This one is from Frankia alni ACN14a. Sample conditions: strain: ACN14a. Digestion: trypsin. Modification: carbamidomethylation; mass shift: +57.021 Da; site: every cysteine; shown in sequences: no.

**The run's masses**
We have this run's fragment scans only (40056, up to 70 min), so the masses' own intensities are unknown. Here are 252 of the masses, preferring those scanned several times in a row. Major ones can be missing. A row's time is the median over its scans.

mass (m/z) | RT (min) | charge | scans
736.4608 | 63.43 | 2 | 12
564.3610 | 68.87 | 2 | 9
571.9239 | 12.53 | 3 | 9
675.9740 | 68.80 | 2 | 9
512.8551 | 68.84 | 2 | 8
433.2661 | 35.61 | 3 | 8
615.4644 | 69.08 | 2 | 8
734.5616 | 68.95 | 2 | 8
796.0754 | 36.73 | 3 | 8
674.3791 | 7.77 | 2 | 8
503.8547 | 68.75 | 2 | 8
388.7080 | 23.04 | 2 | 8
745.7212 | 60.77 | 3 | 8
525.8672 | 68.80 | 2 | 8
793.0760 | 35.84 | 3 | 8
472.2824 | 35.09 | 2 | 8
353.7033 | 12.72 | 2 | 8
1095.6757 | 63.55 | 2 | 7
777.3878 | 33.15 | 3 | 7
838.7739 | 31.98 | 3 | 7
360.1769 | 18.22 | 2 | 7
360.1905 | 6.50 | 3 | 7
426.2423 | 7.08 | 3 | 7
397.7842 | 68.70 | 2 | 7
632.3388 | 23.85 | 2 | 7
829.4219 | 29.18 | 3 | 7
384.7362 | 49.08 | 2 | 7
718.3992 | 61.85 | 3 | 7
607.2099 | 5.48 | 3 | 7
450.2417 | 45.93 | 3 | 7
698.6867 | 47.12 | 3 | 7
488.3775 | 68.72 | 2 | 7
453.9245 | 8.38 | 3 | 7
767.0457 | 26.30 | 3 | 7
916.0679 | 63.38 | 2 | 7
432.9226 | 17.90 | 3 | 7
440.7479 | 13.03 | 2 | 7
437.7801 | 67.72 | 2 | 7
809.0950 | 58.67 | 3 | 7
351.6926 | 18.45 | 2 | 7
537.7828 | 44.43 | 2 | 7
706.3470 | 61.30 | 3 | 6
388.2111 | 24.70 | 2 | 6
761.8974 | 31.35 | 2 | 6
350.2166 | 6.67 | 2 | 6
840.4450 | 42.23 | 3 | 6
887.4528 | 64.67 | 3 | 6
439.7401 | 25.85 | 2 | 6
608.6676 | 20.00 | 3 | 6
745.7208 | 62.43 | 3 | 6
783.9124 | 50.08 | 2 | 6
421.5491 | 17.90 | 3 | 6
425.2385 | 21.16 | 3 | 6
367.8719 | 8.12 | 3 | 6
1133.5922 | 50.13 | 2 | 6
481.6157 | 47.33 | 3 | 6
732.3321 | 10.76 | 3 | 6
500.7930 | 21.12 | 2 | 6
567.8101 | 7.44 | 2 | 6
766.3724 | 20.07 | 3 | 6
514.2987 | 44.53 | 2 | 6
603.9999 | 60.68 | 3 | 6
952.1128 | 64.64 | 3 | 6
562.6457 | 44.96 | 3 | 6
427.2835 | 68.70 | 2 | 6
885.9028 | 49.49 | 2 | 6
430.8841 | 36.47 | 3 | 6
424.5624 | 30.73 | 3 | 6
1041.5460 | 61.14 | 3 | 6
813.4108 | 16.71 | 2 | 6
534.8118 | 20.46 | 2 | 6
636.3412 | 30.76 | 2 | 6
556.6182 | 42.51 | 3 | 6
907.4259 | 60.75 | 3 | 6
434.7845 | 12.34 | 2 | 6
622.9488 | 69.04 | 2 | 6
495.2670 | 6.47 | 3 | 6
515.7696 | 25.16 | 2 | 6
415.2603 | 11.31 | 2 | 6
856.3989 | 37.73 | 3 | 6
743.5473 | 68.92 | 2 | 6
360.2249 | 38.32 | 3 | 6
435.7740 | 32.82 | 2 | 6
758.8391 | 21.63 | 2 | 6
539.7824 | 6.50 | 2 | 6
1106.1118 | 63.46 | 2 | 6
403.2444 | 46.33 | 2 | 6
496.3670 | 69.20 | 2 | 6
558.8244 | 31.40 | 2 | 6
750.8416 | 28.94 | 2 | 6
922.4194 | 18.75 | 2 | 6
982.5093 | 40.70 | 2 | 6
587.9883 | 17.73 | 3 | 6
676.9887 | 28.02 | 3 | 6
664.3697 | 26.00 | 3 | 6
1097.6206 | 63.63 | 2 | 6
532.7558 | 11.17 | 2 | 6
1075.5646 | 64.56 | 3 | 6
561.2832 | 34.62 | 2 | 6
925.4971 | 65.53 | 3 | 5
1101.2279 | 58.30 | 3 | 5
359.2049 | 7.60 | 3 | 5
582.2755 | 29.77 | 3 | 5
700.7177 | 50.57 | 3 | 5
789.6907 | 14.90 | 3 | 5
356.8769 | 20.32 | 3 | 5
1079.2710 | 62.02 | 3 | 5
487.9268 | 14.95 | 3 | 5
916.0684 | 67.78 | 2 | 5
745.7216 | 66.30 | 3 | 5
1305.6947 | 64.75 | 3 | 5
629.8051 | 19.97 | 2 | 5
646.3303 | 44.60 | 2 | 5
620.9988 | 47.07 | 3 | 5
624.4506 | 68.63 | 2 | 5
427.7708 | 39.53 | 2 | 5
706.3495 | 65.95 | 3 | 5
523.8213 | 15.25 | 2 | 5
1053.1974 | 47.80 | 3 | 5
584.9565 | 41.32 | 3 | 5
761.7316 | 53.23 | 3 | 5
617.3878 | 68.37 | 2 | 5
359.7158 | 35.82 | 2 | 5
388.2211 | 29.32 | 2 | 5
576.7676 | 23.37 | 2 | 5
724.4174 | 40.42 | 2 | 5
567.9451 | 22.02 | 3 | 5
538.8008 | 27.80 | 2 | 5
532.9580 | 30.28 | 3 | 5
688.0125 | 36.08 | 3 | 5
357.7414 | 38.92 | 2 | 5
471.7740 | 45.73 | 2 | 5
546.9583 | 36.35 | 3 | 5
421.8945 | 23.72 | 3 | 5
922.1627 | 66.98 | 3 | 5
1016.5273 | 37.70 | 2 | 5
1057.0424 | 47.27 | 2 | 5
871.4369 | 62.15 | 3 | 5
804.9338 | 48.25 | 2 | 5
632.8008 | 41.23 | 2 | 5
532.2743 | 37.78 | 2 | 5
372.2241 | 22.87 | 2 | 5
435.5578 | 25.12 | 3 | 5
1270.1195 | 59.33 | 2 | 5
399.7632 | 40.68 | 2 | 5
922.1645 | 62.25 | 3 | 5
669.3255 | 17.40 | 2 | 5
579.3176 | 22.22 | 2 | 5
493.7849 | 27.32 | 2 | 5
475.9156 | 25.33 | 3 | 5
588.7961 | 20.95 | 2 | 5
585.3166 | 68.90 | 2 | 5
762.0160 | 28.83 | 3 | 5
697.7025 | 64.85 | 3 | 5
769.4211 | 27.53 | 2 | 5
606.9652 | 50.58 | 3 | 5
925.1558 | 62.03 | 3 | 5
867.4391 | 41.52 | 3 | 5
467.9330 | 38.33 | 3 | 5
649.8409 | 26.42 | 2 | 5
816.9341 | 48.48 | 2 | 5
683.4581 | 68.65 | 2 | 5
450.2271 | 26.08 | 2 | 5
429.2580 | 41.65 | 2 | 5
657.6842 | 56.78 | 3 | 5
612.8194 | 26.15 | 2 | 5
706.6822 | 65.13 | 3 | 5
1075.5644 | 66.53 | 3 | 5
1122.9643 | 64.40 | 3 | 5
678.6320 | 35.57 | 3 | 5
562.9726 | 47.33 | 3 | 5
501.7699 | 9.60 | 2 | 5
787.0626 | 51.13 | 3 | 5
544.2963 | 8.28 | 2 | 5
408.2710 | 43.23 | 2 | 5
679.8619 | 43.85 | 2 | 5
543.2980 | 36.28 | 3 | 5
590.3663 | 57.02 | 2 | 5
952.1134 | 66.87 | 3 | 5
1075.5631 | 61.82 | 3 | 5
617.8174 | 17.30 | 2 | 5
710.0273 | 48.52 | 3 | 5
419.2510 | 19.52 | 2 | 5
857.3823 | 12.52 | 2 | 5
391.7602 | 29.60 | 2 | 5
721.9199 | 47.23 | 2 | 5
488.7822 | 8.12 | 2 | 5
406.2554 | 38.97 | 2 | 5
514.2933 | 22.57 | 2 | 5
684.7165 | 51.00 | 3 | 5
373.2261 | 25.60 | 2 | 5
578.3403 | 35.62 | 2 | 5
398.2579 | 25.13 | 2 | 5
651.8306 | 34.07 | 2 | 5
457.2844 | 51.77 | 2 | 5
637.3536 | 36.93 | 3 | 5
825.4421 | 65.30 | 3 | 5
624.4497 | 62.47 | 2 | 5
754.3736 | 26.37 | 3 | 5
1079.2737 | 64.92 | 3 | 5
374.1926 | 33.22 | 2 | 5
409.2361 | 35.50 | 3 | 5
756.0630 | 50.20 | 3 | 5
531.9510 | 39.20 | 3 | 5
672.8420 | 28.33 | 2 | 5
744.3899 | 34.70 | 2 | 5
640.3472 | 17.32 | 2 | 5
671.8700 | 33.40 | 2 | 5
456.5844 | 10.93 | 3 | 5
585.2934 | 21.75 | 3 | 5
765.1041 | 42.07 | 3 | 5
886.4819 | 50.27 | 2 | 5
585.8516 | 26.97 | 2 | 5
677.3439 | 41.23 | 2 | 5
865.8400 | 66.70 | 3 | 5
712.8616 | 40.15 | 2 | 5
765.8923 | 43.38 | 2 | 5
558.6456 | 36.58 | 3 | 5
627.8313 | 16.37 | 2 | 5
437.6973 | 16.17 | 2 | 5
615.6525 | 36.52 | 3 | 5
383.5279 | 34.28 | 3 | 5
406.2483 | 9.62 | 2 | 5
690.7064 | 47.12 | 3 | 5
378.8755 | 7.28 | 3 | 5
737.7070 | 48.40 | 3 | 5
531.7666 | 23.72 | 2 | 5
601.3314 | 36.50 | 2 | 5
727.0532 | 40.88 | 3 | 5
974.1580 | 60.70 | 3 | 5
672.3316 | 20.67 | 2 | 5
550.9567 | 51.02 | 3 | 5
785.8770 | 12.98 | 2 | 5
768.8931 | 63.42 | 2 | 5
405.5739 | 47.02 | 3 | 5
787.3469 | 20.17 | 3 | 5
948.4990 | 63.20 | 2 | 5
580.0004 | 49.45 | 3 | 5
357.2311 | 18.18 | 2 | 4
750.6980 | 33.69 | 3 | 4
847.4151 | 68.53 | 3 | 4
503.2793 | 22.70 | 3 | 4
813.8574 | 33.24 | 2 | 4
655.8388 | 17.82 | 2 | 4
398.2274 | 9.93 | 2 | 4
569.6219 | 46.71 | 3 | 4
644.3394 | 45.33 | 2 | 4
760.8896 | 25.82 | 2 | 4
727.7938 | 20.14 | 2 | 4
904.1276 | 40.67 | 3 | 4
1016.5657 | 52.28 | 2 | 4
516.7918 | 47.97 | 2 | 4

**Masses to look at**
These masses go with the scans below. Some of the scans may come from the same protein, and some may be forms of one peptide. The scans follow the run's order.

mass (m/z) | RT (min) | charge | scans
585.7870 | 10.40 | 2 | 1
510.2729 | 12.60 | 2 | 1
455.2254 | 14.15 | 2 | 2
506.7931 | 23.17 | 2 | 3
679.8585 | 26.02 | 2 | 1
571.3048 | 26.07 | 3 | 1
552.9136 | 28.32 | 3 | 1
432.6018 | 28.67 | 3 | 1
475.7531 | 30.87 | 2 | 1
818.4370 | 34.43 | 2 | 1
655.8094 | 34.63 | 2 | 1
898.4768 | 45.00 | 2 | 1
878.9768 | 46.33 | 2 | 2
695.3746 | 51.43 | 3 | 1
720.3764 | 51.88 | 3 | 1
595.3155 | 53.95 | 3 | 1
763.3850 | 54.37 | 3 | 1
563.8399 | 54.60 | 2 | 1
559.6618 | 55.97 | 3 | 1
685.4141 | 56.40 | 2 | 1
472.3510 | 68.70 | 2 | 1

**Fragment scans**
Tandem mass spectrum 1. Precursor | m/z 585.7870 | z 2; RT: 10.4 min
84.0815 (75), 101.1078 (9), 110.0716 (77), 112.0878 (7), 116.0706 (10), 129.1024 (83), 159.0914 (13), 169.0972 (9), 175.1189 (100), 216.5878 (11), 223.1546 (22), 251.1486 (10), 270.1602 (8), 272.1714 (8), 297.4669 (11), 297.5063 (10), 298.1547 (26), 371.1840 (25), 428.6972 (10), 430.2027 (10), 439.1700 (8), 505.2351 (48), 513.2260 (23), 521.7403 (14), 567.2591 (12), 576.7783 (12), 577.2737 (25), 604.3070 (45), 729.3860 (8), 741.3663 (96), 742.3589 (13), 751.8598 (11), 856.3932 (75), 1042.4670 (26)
Call: KWDHVSQDR
How sure: firm, 99%
Source protein: P-loop ATPase (FRAAL0809, Q0RSI4)
Peak identities: y1 (175.1189); y4 (505.2351); y5 (604.3070); y6 (741.3663); y6^2 (371.1840); y7 (856.3932); y7^2 (428.6972); y8 (1042.4670); y8^2 (521.7403); b3 (430.2027); b4 (567.2591); y8-NH3^2 (513.2260); b2-NH3 (298.1547); a1 (101.1078); p-H2O^2 (576.7783); p-NH3^2 (577.2737); int WDH (439.1700); imm K-NH3 (84.0815); imm H (110.0716); imm R-NH3 (112.0878); imm W (159.0914)

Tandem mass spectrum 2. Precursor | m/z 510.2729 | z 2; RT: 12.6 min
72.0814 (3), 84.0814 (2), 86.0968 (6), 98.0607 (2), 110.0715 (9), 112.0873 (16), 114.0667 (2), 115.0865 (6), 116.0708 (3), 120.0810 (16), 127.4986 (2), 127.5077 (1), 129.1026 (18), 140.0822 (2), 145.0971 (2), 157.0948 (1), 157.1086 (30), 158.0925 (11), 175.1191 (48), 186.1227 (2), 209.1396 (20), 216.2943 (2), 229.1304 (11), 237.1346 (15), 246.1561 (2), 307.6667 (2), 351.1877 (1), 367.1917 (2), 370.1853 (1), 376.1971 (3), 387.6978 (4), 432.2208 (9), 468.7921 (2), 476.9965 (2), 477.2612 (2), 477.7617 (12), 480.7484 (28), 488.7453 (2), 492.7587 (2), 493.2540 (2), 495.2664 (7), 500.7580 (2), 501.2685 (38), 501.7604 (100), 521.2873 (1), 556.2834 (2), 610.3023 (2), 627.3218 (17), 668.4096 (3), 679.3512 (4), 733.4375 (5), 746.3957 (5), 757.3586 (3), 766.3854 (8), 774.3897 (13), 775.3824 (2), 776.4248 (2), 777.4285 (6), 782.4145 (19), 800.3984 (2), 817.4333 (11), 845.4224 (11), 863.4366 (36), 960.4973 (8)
Call: RPSSAGAFAR
How sure: firm, 99%
Source protein: non-specific serine/threonine protein kinase (pknA, Q0RB11)
Peak identities: y1 (175.1191); y2 (246.1561); y5 (521.2873); y7 (679.3512); y8 (766.3854); y9 (863.4366); y9^2 (432.2208); b6 (556.2834); b7 (627.3218); b8 (774.3897); b8^2 (387.6978); b9 (845.4224); y1-H2O (157.1086); y1-NH3 (158.0925); y2-NH3 (229.1304); y3-NH3 (376.1971); b2-NH3 (237.1346); b8-NH3 (757.3586); a8 (746.3957); a9 (817.4333); p-H2O^2 (501.2685); p-NH3^2 (501.7604); imm R-NH3 (112.0873); imm F (120.0810)

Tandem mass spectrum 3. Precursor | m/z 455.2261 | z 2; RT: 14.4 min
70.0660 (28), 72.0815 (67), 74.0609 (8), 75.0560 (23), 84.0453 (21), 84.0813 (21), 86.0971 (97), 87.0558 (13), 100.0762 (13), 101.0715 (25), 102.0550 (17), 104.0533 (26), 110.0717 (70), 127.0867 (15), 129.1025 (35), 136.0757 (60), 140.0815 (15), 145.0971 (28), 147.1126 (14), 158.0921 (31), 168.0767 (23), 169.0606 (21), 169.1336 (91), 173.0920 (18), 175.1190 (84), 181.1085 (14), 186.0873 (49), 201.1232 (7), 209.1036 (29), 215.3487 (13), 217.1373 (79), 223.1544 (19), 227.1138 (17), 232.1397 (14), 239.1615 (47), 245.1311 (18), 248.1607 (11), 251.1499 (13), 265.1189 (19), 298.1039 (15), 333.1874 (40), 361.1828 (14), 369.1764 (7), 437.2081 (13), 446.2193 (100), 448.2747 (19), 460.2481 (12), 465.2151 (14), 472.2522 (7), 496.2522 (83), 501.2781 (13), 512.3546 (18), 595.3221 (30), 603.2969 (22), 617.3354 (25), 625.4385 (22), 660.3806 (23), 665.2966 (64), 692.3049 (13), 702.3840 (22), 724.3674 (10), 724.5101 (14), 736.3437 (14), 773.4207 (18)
Call: QGEVYTGR
How sure: firm, 99%
Source protein: P-loop ATPase (FRAAL0809, Q0RSI4)
Peak identities: y1 (175.1190); y2 (232.1397); y3 (333.1874); y4 (496.2522); y5 (595.3221); y6 (724.3674); b2 (186.0873); b2-H2O (168.0767); b2-NH3 (169.0606); b3-NH3 (298.1039); a1 (101.0715); a2 (158.0921); p-H2O^2 (446.2193); imm V (72.0815); imm T (74.0609); imm E-H2O (84.0453); imm E (102.0550); imm Y (136.0757)

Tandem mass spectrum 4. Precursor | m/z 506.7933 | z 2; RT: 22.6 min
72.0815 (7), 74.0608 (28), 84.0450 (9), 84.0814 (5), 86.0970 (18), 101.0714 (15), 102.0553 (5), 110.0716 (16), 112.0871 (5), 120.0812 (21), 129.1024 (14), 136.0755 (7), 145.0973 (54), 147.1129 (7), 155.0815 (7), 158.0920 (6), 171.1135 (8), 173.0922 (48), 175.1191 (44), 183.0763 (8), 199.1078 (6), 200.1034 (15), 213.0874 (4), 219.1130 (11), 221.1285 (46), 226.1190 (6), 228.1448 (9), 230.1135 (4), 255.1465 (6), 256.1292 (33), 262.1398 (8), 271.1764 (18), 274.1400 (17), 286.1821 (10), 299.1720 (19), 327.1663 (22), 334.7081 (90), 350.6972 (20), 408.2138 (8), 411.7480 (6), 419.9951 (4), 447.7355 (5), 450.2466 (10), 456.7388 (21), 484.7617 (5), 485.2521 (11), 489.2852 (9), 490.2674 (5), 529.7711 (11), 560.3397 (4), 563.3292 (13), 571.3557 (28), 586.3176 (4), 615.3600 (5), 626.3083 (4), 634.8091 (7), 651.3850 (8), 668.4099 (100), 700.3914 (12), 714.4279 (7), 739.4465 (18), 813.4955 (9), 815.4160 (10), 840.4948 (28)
Call: TATAPPVVTR
How sure: firm, 99%
Source protein: NADH-quinone oxidoreductase chain M (NADH dehydrogenase I, chain M) (NDH-1, chain M) (nuoM, Q0RRV6)
Peak identities: y1 (175.1191); y5 (571.3557); y5^2 (286.1821); y6 (668.4099); y6^2 (334.7081); y7 (739.4465); y8 (840.4948); b2 (173.0922); b3 (274.1400); y1-NH3 (158.0920); y6-NH3 (651.3850); y8-H2O^2 (411.7480); b2-H2O (155.0815); b3-H2O (256.1292); b4-H2O (327.1663); a1 (74.0608); a2 (145.0973); imm V (72.0815); imm R-NH3 (112.0871)

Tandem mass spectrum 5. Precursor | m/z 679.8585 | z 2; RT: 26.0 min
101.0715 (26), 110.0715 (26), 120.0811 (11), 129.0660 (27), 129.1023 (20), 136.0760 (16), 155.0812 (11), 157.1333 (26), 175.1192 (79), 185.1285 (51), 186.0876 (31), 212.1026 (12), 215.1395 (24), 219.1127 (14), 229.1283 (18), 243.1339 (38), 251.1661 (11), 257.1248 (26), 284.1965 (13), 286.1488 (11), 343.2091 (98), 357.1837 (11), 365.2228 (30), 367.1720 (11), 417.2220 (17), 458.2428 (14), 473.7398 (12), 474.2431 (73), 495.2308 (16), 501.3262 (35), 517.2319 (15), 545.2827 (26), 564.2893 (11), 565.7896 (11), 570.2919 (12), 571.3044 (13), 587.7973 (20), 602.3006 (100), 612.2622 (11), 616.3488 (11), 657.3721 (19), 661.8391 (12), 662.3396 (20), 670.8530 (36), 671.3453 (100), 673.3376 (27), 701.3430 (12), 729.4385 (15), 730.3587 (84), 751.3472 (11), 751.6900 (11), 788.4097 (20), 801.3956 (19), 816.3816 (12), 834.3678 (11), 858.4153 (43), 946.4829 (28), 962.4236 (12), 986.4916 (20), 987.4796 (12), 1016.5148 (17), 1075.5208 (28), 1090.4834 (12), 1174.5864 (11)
Call: ALVESAMAKDPAR
How sure: firm, 99%
Source protein: non-specific serine/threonine protein kinase (pknA, Q0RB11)
Peak identities: y1 (175.1192); y3 (343.2091); y4 (458.2428); y6 (657.3721); y7 (788.4097); y9 (946.4829); y9^2 (473.7398); y10 (1075.5208); y11 (1174.5864); y11^2 (587.7973); b2 (185.1285); b3 (284.1965); b6 (571.3044); b10 (1016.5148); y2-NH3 (229.1283); a2 (157.1333); p-H2O^2 (670.8530); p-NH3^2 (671.3453)

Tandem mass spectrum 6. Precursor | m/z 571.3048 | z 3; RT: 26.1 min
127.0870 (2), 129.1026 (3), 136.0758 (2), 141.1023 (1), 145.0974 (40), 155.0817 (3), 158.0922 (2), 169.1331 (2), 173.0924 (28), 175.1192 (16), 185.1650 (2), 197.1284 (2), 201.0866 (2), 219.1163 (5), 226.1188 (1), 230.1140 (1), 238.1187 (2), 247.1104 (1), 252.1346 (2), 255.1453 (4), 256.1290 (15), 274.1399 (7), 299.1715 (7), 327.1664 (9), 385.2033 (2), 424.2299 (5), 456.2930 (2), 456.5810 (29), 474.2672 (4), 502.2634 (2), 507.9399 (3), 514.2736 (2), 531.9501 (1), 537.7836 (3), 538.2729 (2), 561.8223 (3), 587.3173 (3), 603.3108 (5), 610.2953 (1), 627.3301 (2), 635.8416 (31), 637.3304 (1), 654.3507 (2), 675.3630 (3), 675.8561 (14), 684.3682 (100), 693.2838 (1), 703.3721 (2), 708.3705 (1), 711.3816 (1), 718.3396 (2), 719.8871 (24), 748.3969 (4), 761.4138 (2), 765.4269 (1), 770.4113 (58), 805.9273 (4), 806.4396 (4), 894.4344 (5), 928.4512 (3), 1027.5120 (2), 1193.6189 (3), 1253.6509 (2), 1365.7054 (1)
Relative to scan 4, this peptide measures about 699.32 Da heavier. The peaks in common include scan 4's b2, b3 and y1. Moved by the same mass, divided by the ion's charge: scan 4's y5^2 to 635.8416 (y11^2 here), y6^2 to 684.3682 (y12^2 here).
Call: TATAPPVVTRDEVAER
How sure: firm, 99%
Source protein: NADH-quinone oxidoreductase chain M (NADH dehydrogenase I, chain M) (NDH-1, chain M) (nuoM, Q0RRV6)
Peak identities: y1 (175.1192); y4 (474.2672); y5 (603.3108); y6 (718.3396); y9^2 (537.7836); y10^2 (587.3173); y11^2 (635.8416); y12^2 (684.3682); y13^2 (719.8871); y14^2 (770.4113); y15^2 (805.9273); b2 (173.0924); b3 (274.1399); y1-NH3 (158.0922); y11-NH3 (1253.6509); y11-NH3^2 (627.3301); y12-H2O^2 (675.3630); y12-NH3^2 (675.8561); b2-H2O (155.0817); b3-H2O (256.1290); b4-H2O (327.1664); a2 (145.0974); int PV-CO (169.1331); int PV (197.1284); int AE (201.0866); int VVTR (456.2930)

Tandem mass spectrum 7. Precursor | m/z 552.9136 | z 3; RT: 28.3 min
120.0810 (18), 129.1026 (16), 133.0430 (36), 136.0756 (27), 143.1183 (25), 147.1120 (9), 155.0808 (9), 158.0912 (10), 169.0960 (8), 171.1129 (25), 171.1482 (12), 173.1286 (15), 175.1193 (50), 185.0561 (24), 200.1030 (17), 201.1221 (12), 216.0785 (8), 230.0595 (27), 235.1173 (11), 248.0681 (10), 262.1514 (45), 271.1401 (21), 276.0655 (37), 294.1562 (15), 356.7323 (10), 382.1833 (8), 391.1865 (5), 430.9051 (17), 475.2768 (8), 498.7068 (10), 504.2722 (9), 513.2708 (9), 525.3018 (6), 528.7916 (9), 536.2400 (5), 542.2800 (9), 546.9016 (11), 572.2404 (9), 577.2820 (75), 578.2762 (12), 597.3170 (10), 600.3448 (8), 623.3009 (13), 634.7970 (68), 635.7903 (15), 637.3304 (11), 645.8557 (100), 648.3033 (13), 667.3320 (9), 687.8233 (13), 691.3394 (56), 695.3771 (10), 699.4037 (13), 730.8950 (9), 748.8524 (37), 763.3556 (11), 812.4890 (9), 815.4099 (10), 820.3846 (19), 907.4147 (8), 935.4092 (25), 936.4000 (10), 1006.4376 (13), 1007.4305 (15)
Call: CDIDSQRDYLESR
How sure: firm, 99%
Source protein: P-loop ATPase (FRAAL0809, Q0RSI4)
Peak identities: y1 (175.1193); y2 (262.1514); y4 (504.2722); y5 (667.3320); y9^2 (577.2820); y10^2 (634.7970); y11^2 (691.3394); y12^2 (748.8524); b2 (276.0655); y1-NH3 (158.0912); a1 (133.0430); a2 (248.0681); imm Y (136.0756)

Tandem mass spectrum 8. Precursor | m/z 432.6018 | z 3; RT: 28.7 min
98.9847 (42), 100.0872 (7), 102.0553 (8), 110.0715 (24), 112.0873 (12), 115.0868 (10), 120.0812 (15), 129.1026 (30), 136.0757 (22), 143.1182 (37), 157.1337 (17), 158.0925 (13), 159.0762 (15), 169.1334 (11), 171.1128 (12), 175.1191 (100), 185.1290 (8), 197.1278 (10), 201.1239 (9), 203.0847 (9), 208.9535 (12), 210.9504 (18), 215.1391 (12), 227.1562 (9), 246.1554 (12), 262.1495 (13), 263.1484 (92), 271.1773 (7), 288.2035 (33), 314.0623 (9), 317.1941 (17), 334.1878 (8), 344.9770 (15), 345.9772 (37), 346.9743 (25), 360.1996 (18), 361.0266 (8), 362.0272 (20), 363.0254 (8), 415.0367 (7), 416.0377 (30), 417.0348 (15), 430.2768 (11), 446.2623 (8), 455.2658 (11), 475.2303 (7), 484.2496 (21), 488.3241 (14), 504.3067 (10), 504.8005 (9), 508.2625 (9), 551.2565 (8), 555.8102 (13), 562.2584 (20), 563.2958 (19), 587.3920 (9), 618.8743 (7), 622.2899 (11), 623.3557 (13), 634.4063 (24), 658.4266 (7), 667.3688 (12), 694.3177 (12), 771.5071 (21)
Call: RRPDIAVTVLR
How sure: firm, 99%
Source protein: UDP-glucose 4-epimerase (galE, Q0RS23)
Peak identities: y1 (175.1191); y2 (288.2035); y4 (488.3241); y5 (587.3920); y6 (658.4266); y7 (771.5071); b4^2 (263.1484); b8^2 (455.2658); b9^2 (504.8005); y1-NH3 (158.0925); y2-NH3 (271.1773); b4-NH3 (508.2625); b8-H2O^2 (446.2623); imm R-NH3 (112.0873)

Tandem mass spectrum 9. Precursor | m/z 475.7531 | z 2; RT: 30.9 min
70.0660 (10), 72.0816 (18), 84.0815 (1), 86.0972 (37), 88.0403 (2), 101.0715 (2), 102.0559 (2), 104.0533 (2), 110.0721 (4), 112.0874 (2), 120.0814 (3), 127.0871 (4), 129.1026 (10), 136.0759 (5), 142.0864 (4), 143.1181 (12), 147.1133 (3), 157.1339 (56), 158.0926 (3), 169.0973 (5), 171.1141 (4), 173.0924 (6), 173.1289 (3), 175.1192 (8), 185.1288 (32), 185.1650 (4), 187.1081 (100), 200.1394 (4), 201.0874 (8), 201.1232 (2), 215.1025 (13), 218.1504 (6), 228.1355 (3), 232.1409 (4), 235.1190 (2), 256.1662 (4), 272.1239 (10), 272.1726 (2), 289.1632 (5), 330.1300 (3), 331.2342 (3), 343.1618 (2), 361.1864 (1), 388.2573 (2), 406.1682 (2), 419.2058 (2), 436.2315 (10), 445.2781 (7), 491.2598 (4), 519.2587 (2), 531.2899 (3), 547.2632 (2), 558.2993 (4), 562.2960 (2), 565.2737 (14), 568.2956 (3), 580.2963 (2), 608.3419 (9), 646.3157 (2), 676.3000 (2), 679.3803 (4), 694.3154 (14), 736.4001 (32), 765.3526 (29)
Call: DVGAYGGLAK
How sure: firm, 99%
Source protein: NADH-quinone oxidoreductase chain M (NADH dehydrogenase I, chain M) (NDH-1, chain M) (nuoM, Q0RRV6)
Peak identities: y1 (147.1133); y2 (218.1504); y3 (331.2342); y4 (388.2573); y5 (445.2781); y6 (608.3419); y7 (679.3803); y8 (736.4001); b2 (215.1025); b3 (272.1239); b4 (343.1618); y1-H2O (129.1026); y2-H2O (200.1394); y2-NH3 (201.1232); a1 (88.0403); a2 (187.1081); int GL-CO (143.1181); int GL (171.1141); int VGA (228.1355); imm V (72.0816); imm K-NH3 (84.0815); imm L/I (86.0972); imm Y (136.0759)
Further peaks fit a co-eluting peptide: ALAEEFGGR, charge 2, m/z 475.24; its peaks: y1 (175.1192); b2 (185.1288); y2 (232.1409); b3 (256.1662); y3 (289.1632); y4 (436.2315); y5 (565.2737); y6 (694.3154); y7 (765.3526)

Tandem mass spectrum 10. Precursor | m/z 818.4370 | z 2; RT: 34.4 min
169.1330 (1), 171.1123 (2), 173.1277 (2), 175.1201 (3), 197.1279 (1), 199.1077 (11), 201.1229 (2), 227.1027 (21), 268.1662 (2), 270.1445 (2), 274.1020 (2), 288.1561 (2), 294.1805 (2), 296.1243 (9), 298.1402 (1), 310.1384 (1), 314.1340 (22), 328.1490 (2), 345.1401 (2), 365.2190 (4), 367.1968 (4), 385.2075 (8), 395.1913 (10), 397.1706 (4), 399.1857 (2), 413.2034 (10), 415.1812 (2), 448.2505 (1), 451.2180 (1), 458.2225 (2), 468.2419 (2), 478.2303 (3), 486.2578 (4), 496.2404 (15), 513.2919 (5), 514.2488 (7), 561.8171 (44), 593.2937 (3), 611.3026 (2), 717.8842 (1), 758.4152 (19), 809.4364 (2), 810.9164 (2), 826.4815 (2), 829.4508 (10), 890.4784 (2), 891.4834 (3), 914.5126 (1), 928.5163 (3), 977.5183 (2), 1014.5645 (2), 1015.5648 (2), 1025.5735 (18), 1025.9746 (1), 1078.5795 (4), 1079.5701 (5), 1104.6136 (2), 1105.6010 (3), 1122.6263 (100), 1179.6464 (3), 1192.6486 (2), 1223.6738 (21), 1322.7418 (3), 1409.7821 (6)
Call: PESVTPPVAPAAAATTR
How sure: firm, 99%
Source protein: PhoH-like protein (FRAAL2009, Q0RP75)
Peak identities: y1 (175.1201); y4 (448.2505); y8 (758.4152); y9 (829.4508); y10 (928.5163); y11 (1025.5735); y11^2 (513.2919); y12 (1122.6263); y12^2 (561.8171); y13 (1223.6738); y14 (1322.7418); y15 (1409.7821); b2 (227.1027); b3 (314.1340); b4 (413.2034); b5 (514.2488); b6 (611.3026); y12-H2O (1104.6136); y12-NH3 (1105.6010); b3-H2O (296.1243); b4-H2O (395.1913); b5-H2O (496.2404); b6-H2O (593.2937); a2 (199.1077); a4 (385.2075); a5 (486.2578); p-H2O^2 (809.4364); int PV-CO (169.1330); int VA (171.1123); int VT-CO (173.1277); int PV (197.1279); int VT (201.1229); int PVA (268.1662); int SVT-H2O (270.1445); int SVT (288.1561); int PPV (294.1805); int PPVA (365.2190)

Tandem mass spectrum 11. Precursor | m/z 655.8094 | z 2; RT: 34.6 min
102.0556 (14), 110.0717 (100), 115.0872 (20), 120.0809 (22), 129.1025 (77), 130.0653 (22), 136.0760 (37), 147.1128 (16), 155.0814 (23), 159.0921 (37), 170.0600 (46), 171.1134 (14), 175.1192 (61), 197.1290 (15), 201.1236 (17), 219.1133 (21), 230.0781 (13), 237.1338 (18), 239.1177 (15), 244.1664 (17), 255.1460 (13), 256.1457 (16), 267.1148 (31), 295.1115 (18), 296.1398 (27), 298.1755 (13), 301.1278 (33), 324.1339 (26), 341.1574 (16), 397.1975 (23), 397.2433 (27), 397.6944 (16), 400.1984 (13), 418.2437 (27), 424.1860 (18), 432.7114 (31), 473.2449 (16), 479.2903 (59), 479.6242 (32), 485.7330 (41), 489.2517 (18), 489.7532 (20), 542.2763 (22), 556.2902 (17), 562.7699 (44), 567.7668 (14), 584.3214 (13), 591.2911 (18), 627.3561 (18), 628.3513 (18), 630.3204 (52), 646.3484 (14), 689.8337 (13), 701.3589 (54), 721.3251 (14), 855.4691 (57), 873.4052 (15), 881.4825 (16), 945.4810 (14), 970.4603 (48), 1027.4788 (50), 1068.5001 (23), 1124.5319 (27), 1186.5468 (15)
Call: WPGPGDAPDATAR
How sure: firm, 99%
Source protein: non-specific serine/threonine protein kinase (pknA, Q0RB11)
Peak identities: y1 (175.1192); y4 (418.2437); y6 (630.3204); y7 (701.3589); y9 (873.4052); y10 (970.4603); y10^2 (485.7330); y11 (1027.4788); y12 (1124.5319); y12^2 (562.7699); b3 (341.1574); a2 (256.1457); int PGPGD (424.1860); imm W (159.0921)

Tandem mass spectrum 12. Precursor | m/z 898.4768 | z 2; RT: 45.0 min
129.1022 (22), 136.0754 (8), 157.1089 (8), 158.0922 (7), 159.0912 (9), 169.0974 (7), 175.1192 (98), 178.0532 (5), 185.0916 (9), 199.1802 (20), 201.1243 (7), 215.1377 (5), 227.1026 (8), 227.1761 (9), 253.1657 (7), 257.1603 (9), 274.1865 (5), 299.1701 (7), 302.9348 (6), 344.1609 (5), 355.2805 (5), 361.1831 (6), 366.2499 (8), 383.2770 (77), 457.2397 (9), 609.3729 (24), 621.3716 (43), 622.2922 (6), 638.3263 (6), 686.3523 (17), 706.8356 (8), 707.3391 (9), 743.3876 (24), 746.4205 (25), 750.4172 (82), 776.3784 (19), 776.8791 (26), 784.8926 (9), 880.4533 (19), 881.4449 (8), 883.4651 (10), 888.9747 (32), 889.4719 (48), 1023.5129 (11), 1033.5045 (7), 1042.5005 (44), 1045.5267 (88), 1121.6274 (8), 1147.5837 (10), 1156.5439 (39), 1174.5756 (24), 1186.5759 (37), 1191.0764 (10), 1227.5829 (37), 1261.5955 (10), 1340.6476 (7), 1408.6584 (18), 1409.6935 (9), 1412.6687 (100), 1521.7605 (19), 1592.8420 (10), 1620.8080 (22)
Call: LLRPEYASDESFLVR at M+1
How sure: firm, 99%
Source protein: non-specific serine/threonine protein kinase (pknA, Q0RB11)
Peak identities: y1 (175.1192); y2 (274.1865); y5 (621.3716); y6 (750.4172); y9 (1023.5129); y10 (1186.5759); y12 (1412.6687); y12^2 (706.8356); y13^2 (784.8926); b2 (227.1761); b3 (383.2770); b5 (609.3729); b9 (1045.5267); b10 (1174.5756); b11 (1261.5955); b13 (1521.7605); y1-H2O (157.1089); y1-NH3 (158.0922); y2-NH3 (257.1603); y13-NH3^2 (776.3784); b3-NH3 (366.2499); b8-NH3^2 (457.2397); a2 (199.1802); a3 (355.2805); p-H2O^2 (888.9747); int PE (227.1026); imm Y (136.0754); y12^2 iso1 (707.3391); y13-NH3^2 iso1 (776.8791); p-H2O^2 iso1 (889.4719)

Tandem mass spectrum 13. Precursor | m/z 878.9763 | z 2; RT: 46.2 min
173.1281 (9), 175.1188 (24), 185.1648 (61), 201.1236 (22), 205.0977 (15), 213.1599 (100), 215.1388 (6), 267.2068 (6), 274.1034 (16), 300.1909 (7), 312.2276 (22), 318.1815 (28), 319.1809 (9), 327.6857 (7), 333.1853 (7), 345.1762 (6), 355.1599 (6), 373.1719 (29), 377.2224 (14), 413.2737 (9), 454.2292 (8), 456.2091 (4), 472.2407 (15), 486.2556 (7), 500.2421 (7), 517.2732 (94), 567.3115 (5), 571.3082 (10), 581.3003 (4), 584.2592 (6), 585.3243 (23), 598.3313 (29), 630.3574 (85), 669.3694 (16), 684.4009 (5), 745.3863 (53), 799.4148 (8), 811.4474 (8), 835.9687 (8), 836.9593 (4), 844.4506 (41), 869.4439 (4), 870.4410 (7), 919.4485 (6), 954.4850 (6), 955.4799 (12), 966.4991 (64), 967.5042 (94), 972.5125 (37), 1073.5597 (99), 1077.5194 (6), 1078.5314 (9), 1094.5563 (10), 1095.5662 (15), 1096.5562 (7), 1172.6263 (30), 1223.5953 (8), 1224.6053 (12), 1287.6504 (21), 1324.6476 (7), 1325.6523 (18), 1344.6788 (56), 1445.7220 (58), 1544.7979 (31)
Call: IVVTGDVTQVDLPSGTR
How sure: firm, 99%
Source protein: PhoH-like protein (FRAAL2009, Q0RP75)
Peak identities: y1 (175.1188); y3 (333.1853); y5 (517.2732); y6 (630.3574); y7 (745.3863); y8 (844.4506); y9 (972.5125); y10 (1073.5597); y11 (1172.6263); y12 (1287.6504); y13 (1344.6788); y14 (1445.7220); y15 (1544.7979); b2 (213.1599); b3 (312.2276); b4 (413.2737); b6 (585.3243); b7 (684.4009); y5-NH3 (500.2421); y9-NH3 (955.4799); b6-H2O (567.3115); a2 (185.1648); int VT-CO (173.1281); int VT (201.1236); int TGD (274.1034); int VVT (300.1909); int VTGD (373.1719)

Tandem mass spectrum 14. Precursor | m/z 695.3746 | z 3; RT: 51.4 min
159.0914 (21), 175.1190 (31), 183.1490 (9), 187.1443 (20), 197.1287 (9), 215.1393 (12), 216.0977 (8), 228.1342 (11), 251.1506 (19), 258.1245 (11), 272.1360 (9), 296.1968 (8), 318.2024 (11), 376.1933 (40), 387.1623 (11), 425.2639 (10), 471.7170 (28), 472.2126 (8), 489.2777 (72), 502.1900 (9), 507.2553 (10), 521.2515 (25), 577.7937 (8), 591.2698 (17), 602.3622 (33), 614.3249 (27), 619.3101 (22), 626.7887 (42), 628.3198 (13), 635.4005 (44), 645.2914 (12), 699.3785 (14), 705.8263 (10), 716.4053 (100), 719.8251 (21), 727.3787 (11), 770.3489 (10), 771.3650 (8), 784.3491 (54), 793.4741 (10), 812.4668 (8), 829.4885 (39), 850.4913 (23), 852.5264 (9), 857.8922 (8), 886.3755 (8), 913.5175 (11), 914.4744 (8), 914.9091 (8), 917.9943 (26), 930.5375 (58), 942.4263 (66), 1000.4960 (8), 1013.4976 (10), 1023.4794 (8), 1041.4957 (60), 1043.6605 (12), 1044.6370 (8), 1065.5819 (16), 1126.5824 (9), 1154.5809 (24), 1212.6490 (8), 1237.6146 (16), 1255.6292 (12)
Call: SGSQERPAEVLTLNILSNR
How sure: firm, 99%
Source protein: PhoH-like protein (FRAAL2009, Q0RP75)
Peak identities: y1 (175.1190); y3 (376.1933); y4 (489.2777); y5 (602.3622); y6 (716.4053); y7 (829.4885); y8 (930.5375); b6 (645.2914); b9 (942.4263); b9^2 (471.7170); b10 (1041.4957); b10^2 (521.2515); b11 (1154.5809); b11^2 (577.7937); b12 (1255.6292); b12^2 (628.3198); y2-NH3 (272.1360); y6-NH3 (699.3785); y7-NH3 (812.4668); y8-NH3 (913.5175); b10-H2O (1023.4794); b12-H2O (1237.6146); b12-H2O^2 (619.3101); a10 (1013.4976); a11 (1126.5824); int LT-CO (187.1443); int LT-H2O (197.1287); int LT (215.1393); int SQ (216.0977); int LN (228.1342)

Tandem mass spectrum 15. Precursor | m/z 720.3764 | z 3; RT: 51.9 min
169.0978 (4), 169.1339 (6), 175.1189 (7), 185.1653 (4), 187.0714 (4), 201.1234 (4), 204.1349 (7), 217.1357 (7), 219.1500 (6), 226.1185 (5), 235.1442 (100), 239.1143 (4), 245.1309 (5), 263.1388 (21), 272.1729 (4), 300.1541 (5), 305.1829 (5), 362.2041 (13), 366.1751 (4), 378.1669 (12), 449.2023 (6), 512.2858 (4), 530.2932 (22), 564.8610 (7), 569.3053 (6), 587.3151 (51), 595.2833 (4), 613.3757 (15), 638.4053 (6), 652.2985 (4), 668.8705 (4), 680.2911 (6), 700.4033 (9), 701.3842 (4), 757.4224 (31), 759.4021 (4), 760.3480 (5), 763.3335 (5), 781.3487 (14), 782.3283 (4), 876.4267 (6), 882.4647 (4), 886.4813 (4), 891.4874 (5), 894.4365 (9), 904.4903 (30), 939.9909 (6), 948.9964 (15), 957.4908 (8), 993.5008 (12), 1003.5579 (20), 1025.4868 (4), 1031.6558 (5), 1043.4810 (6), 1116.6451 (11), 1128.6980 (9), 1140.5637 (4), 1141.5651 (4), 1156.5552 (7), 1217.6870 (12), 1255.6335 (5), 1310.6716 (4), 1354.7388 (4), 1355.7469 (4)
Call: YVDAIDQHTIVFGIGPAGTGK
How sure: firm, 99%
Source protein: PhoH-like protein (FRAAL2009, Q0RP75)
Peak identities: y2 (204.1349); y3 (305.1829); y4 (362.2041); y6 (530.2932); y7 (587.3151); y8 (700.4033); y9 (757.4224); y10 (904.4903); y11 (1003.5579); y12 (1116.6451); y13 (1217.6870); y14 (1354.7388); y18^2 (891.4874); y19^2 (948.9964); b2 (263.1388); b3 (378.1669); b4 (449.2023); b9 (1043.4810); b10 (1156.5552); b11 (1255.6335); y6-H2O (512.2858); y7-H2O (569.3053); y10-H2O (886.4813); y14-H2O^2 (668.8705); y19-H2O^2 (939.9909); b2-H2O (245.1309); a2 (235.1442); int PA (169.0978); int DA (187.0714); int GPA (226.1185); int HT (239.1143); int DAI (300.1541); y14 iso1 (1355.7469)

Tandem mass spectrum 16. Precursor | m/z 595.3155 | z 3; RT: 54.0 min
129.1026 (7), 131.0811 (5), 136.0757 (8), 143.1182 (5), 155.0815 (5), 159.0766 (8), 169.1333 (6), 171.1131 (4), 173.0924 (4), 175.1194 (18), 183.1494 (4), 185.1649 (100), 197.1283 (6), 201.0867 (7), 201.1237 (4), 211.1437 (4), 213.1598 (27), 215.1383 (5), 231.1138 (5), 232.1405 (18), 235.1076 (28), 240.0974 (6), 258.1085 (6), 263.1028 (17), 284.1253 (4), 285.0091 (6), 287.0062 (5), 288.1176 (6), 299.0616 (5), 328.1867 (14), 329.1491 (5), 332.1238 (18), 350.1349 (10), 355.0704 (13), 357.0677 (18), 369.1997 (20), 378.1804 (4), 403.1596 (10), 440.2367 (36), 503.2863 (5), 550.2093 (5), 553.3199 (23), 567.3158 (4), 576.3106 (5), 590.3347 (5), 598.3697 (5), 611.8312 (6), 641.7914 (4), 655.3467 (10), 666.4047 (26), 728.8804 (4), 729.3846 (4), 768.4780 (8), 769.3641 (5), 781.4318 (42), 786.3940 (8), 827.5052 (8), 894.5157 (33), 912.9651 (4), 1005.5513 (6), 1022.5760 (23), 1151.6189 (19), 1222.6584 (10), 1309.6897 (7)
Call: LVDFSAEQLDLLAHGR
How sure: firm, 99%
Source protein: UDP-glucose 4-epimerase (galE, Q0RS23)
Peak identities: y1 (175.1194); y2 (232.1405); y3 (369.1997); y4 (440.2367); y5 (553.3199); y6 (666.4047); y7 (781.4318); y8 (894.5157); y9 (1022.5760); y10 (1151.6189); y10^2 (576.3106); y11 (1222.6584); y11^2 (611.8312); y12 (1309.6897); y12^2 (655.3467); y13^2 (728.8804); y14^2 (786.3940); b2 (213.1598); b3 (328.1867); y9-NH3 (1005.5513); a2 (185.1649); int SA-CO (131.0811); int SA (159.0766); int AE-CO (173.0924); int AE (201.0867); int FS (235.1076); int EQ-H2O (240.0974); int EQ (258.1085); int DF (263.1028); int SAE (288.1176); int DFS-H2O (332.1238); int DFS (350.1349); y13^2 iso1 (729.3846)

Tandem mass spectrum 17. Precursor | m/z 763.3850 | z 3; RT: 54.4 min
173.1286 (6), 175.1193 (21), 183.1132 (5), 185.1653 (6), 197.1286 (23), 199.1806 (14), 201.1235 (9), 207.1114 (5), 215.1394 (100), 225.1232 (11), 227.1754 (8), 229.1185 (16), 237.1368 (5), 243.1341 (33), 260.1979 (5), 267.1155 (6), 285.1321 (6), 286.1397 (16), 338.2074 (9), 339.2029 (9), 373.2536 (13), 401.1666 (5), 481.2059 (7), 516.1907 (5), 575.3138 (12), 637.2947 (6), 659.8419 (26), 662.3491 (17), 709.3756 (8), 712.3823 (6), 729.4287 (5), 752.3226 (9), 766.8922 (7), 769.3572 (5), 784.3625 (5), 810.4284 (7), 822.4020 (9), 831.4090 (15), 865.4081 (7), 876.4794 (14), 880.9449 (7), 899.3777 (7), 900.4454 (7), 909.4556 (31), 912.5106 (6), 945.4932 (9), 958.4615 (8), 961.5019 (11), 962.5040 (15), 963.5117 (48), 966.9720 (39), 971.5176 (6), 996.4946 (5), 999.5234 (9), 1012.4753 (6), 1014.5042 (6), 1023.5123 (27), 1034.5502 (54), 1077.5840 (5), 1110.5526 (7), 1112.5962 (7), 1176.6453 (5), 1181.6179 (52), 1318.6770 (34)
Call: EILDGVEDVHFASLTSSDVVR
How sure: firm, 99%
Source protein: PhoH-like protein (FRAAL2009, Q0RP75)
Peak identities: y1 (175.1193); y3 (373.2536); y5 (575.3138); y6 (662.3491); y8 (876.4794); y9 (963.5117); y10 (1034.5502); y11 (1181.6179); y12 (1318.6770); y12^2 (659.8419); y13^2 (709.3756); y14^2 (766.8922); y15^2 (831.4090); y16^2 (880.9449); y17^2 (909.4556); y18^2 (966.9720); y19^2 (1023.5123); b2 (243.1341); y9-H2O (945.4932); y15-H2O^2 (822.4020); y17-H2O^2 (900.4454); y19-H2O^2 (1014.5042); b2-H2O (225.1232); b3-H2O (338.2074); a2 (215.1394); int SL-CO (173.1286); int SL-H2O (183.1132); int IL-CO (199.1806); int SL (201.1235); int IL (227.1754); int LD (229.1185); int VH (237.1368); int LDG (286.1397); int DGVE (401.1666); int EDVH (481.2059)

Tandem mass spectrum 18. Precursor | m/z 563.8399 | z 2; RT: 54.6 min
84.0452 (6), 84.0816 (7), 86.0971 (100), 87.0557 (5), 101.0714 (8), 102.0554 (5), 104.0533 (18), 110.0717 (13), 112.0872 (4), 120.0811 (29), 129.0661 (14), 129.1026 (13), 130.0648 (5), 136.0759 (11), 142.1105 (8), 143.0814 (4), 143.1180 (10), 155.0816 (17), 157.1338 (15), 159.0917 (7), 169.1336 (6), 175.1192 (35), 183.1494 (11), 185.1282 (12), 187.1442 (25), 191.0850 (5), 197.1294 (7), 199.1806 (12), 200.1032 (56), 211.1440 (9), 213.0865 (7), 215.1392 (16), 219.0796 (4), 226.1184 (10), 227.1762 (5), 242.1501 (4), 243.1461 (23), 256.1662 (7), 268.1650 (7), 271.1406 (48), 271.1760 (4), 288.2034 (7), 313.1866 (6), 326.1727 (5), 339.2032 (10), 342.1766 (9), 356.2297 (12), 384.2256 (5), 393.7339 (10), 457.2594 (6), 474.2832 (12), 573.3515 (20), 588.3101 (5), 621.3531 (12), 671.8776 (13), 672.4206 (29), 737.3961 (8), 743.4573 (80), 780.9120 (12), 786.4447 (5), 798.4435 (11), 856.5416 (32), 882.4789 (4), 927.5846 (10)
Call: AGAAIAVVWLR
How sure: firm, 99%
Source protein: P-loop ATPase (FRAAL0809, Q0RSI4)
Peak identities: y1 (175.1192); y2 (288.2034); y3 (474.2832); y4 (573.3515); y5 (672.4206); y6 (743.4573); y7 (856.5416); y8 (927.5846); b2 (129.0661); b3 (200.1032); b4 (271.1406); b5 (384.2256); y2-NH3 (271.1760); y3-NH3 (457.2594); a2 (101.0714); a4 (243.1461); a5 (356.2297); int AA (143.0814); int AI-CO (157.1338); int AI (185.1282); int AAI (256.1662); int GAAI (313.1866); imm L/I (86.0971); imm R-NH3 (112.0872); imm W (159.0917)

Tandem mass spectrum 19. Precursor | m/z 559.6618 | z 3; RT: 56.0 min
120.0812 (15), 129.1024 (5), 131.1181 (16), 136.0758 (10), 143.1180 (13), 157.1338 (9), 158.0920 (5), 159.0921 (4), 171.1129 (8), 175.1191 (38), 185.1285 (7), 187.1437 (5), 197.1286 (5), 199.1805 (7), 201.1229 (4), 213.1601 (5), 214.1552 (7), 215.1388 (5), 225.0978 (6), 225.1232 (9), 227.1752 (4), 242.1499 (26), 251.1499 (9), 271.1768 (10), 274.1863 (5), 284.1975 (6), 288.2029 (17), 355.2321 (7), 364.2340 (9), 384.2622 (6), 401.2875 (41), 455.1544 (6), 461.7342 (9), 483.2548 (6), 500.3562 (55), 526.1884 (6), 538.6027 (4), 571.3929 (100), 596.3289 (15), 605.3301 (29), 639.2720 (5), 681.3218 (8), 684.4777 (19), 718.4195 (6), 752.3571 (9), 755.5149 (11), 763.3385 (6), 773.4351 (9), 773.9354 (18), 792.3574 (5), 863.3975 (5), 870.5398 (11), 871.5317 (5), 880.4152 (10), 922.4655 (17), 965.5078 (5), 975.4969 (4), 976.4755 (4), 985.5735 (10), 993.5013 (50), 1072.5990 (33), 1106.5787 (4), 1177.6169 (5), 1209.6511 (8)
Call: IQLLHSDDALAVLLR
How sure: firm, 99%
Source protein: UDP-glucose 4-epimerase (galE, Q0RS23)
Peak identities: y1 (175.1191); y2 (288.2029); y3 (401.2875); y4 (500.3562); y5 (571.3929); y6 (684.4777); y7 (755.5149); y8 (870.5398); y9 (985.5735); y10 (1072.5990); y11 (1209.6511); y11^2 (605.3301); y13^2 (718.4195); b2 (242.1499); b3 (355.2321); b8 (922.4655); b8^2 (461.7342); b9 (993.5013); b10 (1106.5787); b11 (1177.6169); y1-NH3 (158.0920); y2-NH3 (271.1768); y3-NH3 (384.2622); y11-H2O^2 (596.3289); y14-H2O^2 (773.4351); y14-NH3^2 (773.9354); b2-NH3 (225.1232); b9-H2O (975.4969); b9-NH3 (976.4755); a2 (214.1552); a9 (965.5078); int AV-CO (143.1180); int AL-CO (157.1338); int AV (171.1129); int AL (185.1285); int LL-CO (199.1805); int VL (213.1601); int HS (225.0978); int LL (227.1752); int LH (251.1499); int LAV (284.1975); int LLH (364.2340); int HSDD (455.1544)

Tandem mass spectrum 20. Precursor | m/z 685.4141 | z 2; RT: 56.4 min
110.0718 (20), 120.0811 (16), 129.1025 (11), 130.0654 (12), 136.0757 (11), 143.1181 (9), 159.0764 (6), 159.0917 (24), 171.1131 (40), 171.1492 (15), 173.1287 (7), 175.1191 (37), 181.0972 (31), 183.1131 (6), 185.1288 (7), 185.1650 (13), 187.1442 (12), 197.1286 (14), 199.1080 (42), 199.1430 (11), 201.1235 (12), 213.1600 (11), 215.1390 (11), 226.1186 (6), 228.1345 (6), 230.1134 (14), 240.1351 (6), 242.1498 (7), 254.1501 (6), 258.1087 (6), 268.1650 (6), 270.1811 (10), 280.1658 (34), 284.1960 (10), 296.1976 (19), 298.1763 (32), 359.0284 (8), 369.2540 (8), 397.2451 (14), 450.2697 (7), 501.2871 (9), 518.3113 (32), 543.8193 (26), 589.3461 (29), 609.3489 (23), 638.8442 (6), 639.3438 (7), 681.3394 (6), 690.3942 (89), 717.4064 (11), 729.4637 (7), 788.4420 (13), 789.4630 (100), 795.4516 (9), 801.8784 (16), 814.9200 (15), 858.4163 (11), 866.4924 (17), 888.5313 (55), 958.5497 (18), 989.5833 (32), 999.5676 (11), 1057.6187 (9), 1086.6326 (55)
Call: LGLPTVVTAPFVR
How sure: firm, 99%
Source protein: P-loop ATPase (FRAAL0809, Q0RSI4)
Peak identities: y1 (175.1191); y4 (518.3113); y5 (589.3461); y6 (690.3942); y7 (789.4630); y8 (888.5313); y9 (989.5833); y10 (1086.6326); y10^2 (543.8193); b2 (171.1131); b3 (284.1960); y4-NH3 (501.2871); a2 (143.1181); int VV-CO (171.1492); int TV-CO (173.1287); int PT-H2O (181.0972); int TV-H2O (183.1131); int PT (199.1080); int VV (199.1430); int TV (201.1235); int GLP (268.1650); int PTV-H2O (280.1658); int PTV (298.1763); int PTVV (397.2451); imm F (120.0811)

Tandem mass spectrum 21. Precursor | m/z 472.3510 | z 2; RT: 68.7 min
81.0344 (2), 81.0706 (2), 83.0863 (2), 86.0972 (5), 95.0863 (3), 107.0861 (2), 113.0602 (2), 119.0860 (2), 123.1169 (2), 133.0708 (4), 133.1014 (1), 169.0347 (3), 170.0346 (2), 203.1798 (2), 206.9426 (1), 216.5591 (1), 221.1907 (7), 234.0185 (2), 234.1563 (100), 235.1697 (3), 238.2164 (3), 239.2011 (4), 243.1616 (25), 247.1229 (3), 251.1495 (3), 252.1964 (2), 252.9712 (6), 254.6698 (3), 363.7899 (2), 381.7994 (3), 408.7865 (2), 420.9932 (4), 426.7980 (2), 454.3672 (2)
Call: not identified

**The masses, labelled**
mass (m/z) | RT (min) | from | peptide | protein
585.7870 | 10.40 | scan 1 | KWDHVSQDR | P-loop ATPase (Q0RSI4)
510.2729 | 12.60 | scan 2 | RPSSAGAFAR | pknA
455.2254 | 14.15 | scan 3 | QGEVYTGR | P-loop ATPase (Q0RSI4)
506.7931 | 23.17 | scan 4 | TATAPPVVTR | nuoM
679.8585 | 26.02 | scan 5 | ALVESAMAKDPAR | pknA
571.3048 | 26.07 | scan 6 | TATAPPVVTRDEVAER | nuoM
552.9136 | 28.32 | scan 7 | CDIDSQRDYLESR | P-loop ATPase (Q0RSI4)
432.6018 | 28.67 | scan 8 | RRPDIAVTVLR | galE
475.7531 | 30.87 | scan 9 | DVGAYGGLAK | nuoM
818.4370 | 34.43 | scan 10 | PESVTPPVAPAAAATTR | PhoH-like protein (Q0RP75)
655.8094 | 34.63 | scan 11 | WPGPGDAPDATAR | pknA
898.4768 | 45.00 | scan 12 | LLRPEYASDESFLVR at M+1 | pknA
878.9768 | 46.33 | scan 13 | IVVTGDVTQVDLPSGTR | PhoH-like protein (Q0RP75)
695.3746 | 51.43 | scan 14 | SGSQERPAEVLTLNILSNR | PhoH-like protein (Q0RP75)
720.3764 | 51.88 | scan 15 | YVDAIDQHTIVFGIGPAGTGK | PhoH-like protein (Q0RP75)
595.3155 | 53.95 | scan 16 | LVDFSAEQLDLLAHGR | galE
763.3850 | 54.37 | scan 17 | EILDGVEDVHFASLTSSDVVR | PhoH-like protein (Q0RP75)
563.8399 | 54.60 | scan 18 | AGAAIAVVWLR | P-loop ATPase (Q0RSI4)
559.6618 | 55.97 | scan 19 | IQLLHSDDALAVLLR | galE
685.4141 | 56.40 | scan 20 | LGLPTVVTAPFVR | P-loop ATPase (Q0RSI4)
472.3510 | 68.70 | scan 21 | no label | -

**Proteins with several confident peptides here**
- Scans 1, 3, 7, 18 and 20: 5 peptides of P-loop ATPase (FRAAL0809, Q0RSI4). These scans cover residues 42-50, 244-251, 270-282 and 300-323 of its 380 residues.
- Scans 2, 5, 11 and 12: 4 peptides of non-specific serine/threonine protein kinase (pknA, Q0RB11). These scans cover residues 59-73, 263-285 and 302-314 of its 556 residues.
- Scans 4, 6 and 9: 3 peptides of NADH-quinone oxidoreductase chain M (NADH dehydrogenase I, chain M) (NDH-1, chain M) (nuoM, Q0RRV6). These scans cover residues 170-185 and 447-456 of its 610 residues.
- Scans 8, 16 and 19: 3 peptides of UDP-glucose 4-epimerase (galE, Q0RS23). These scans cover residues 145-155, 187-201 and 252-267 of its 328 residues.
- Scans 10, 13, 14, 15 and 17: 5 peptides of PhoH-like protein (FRAAL2009, Q0RP75). These scans cover residues 2-18, 99-117, 131-151, 268-284 and 292-312 of its 349 residues.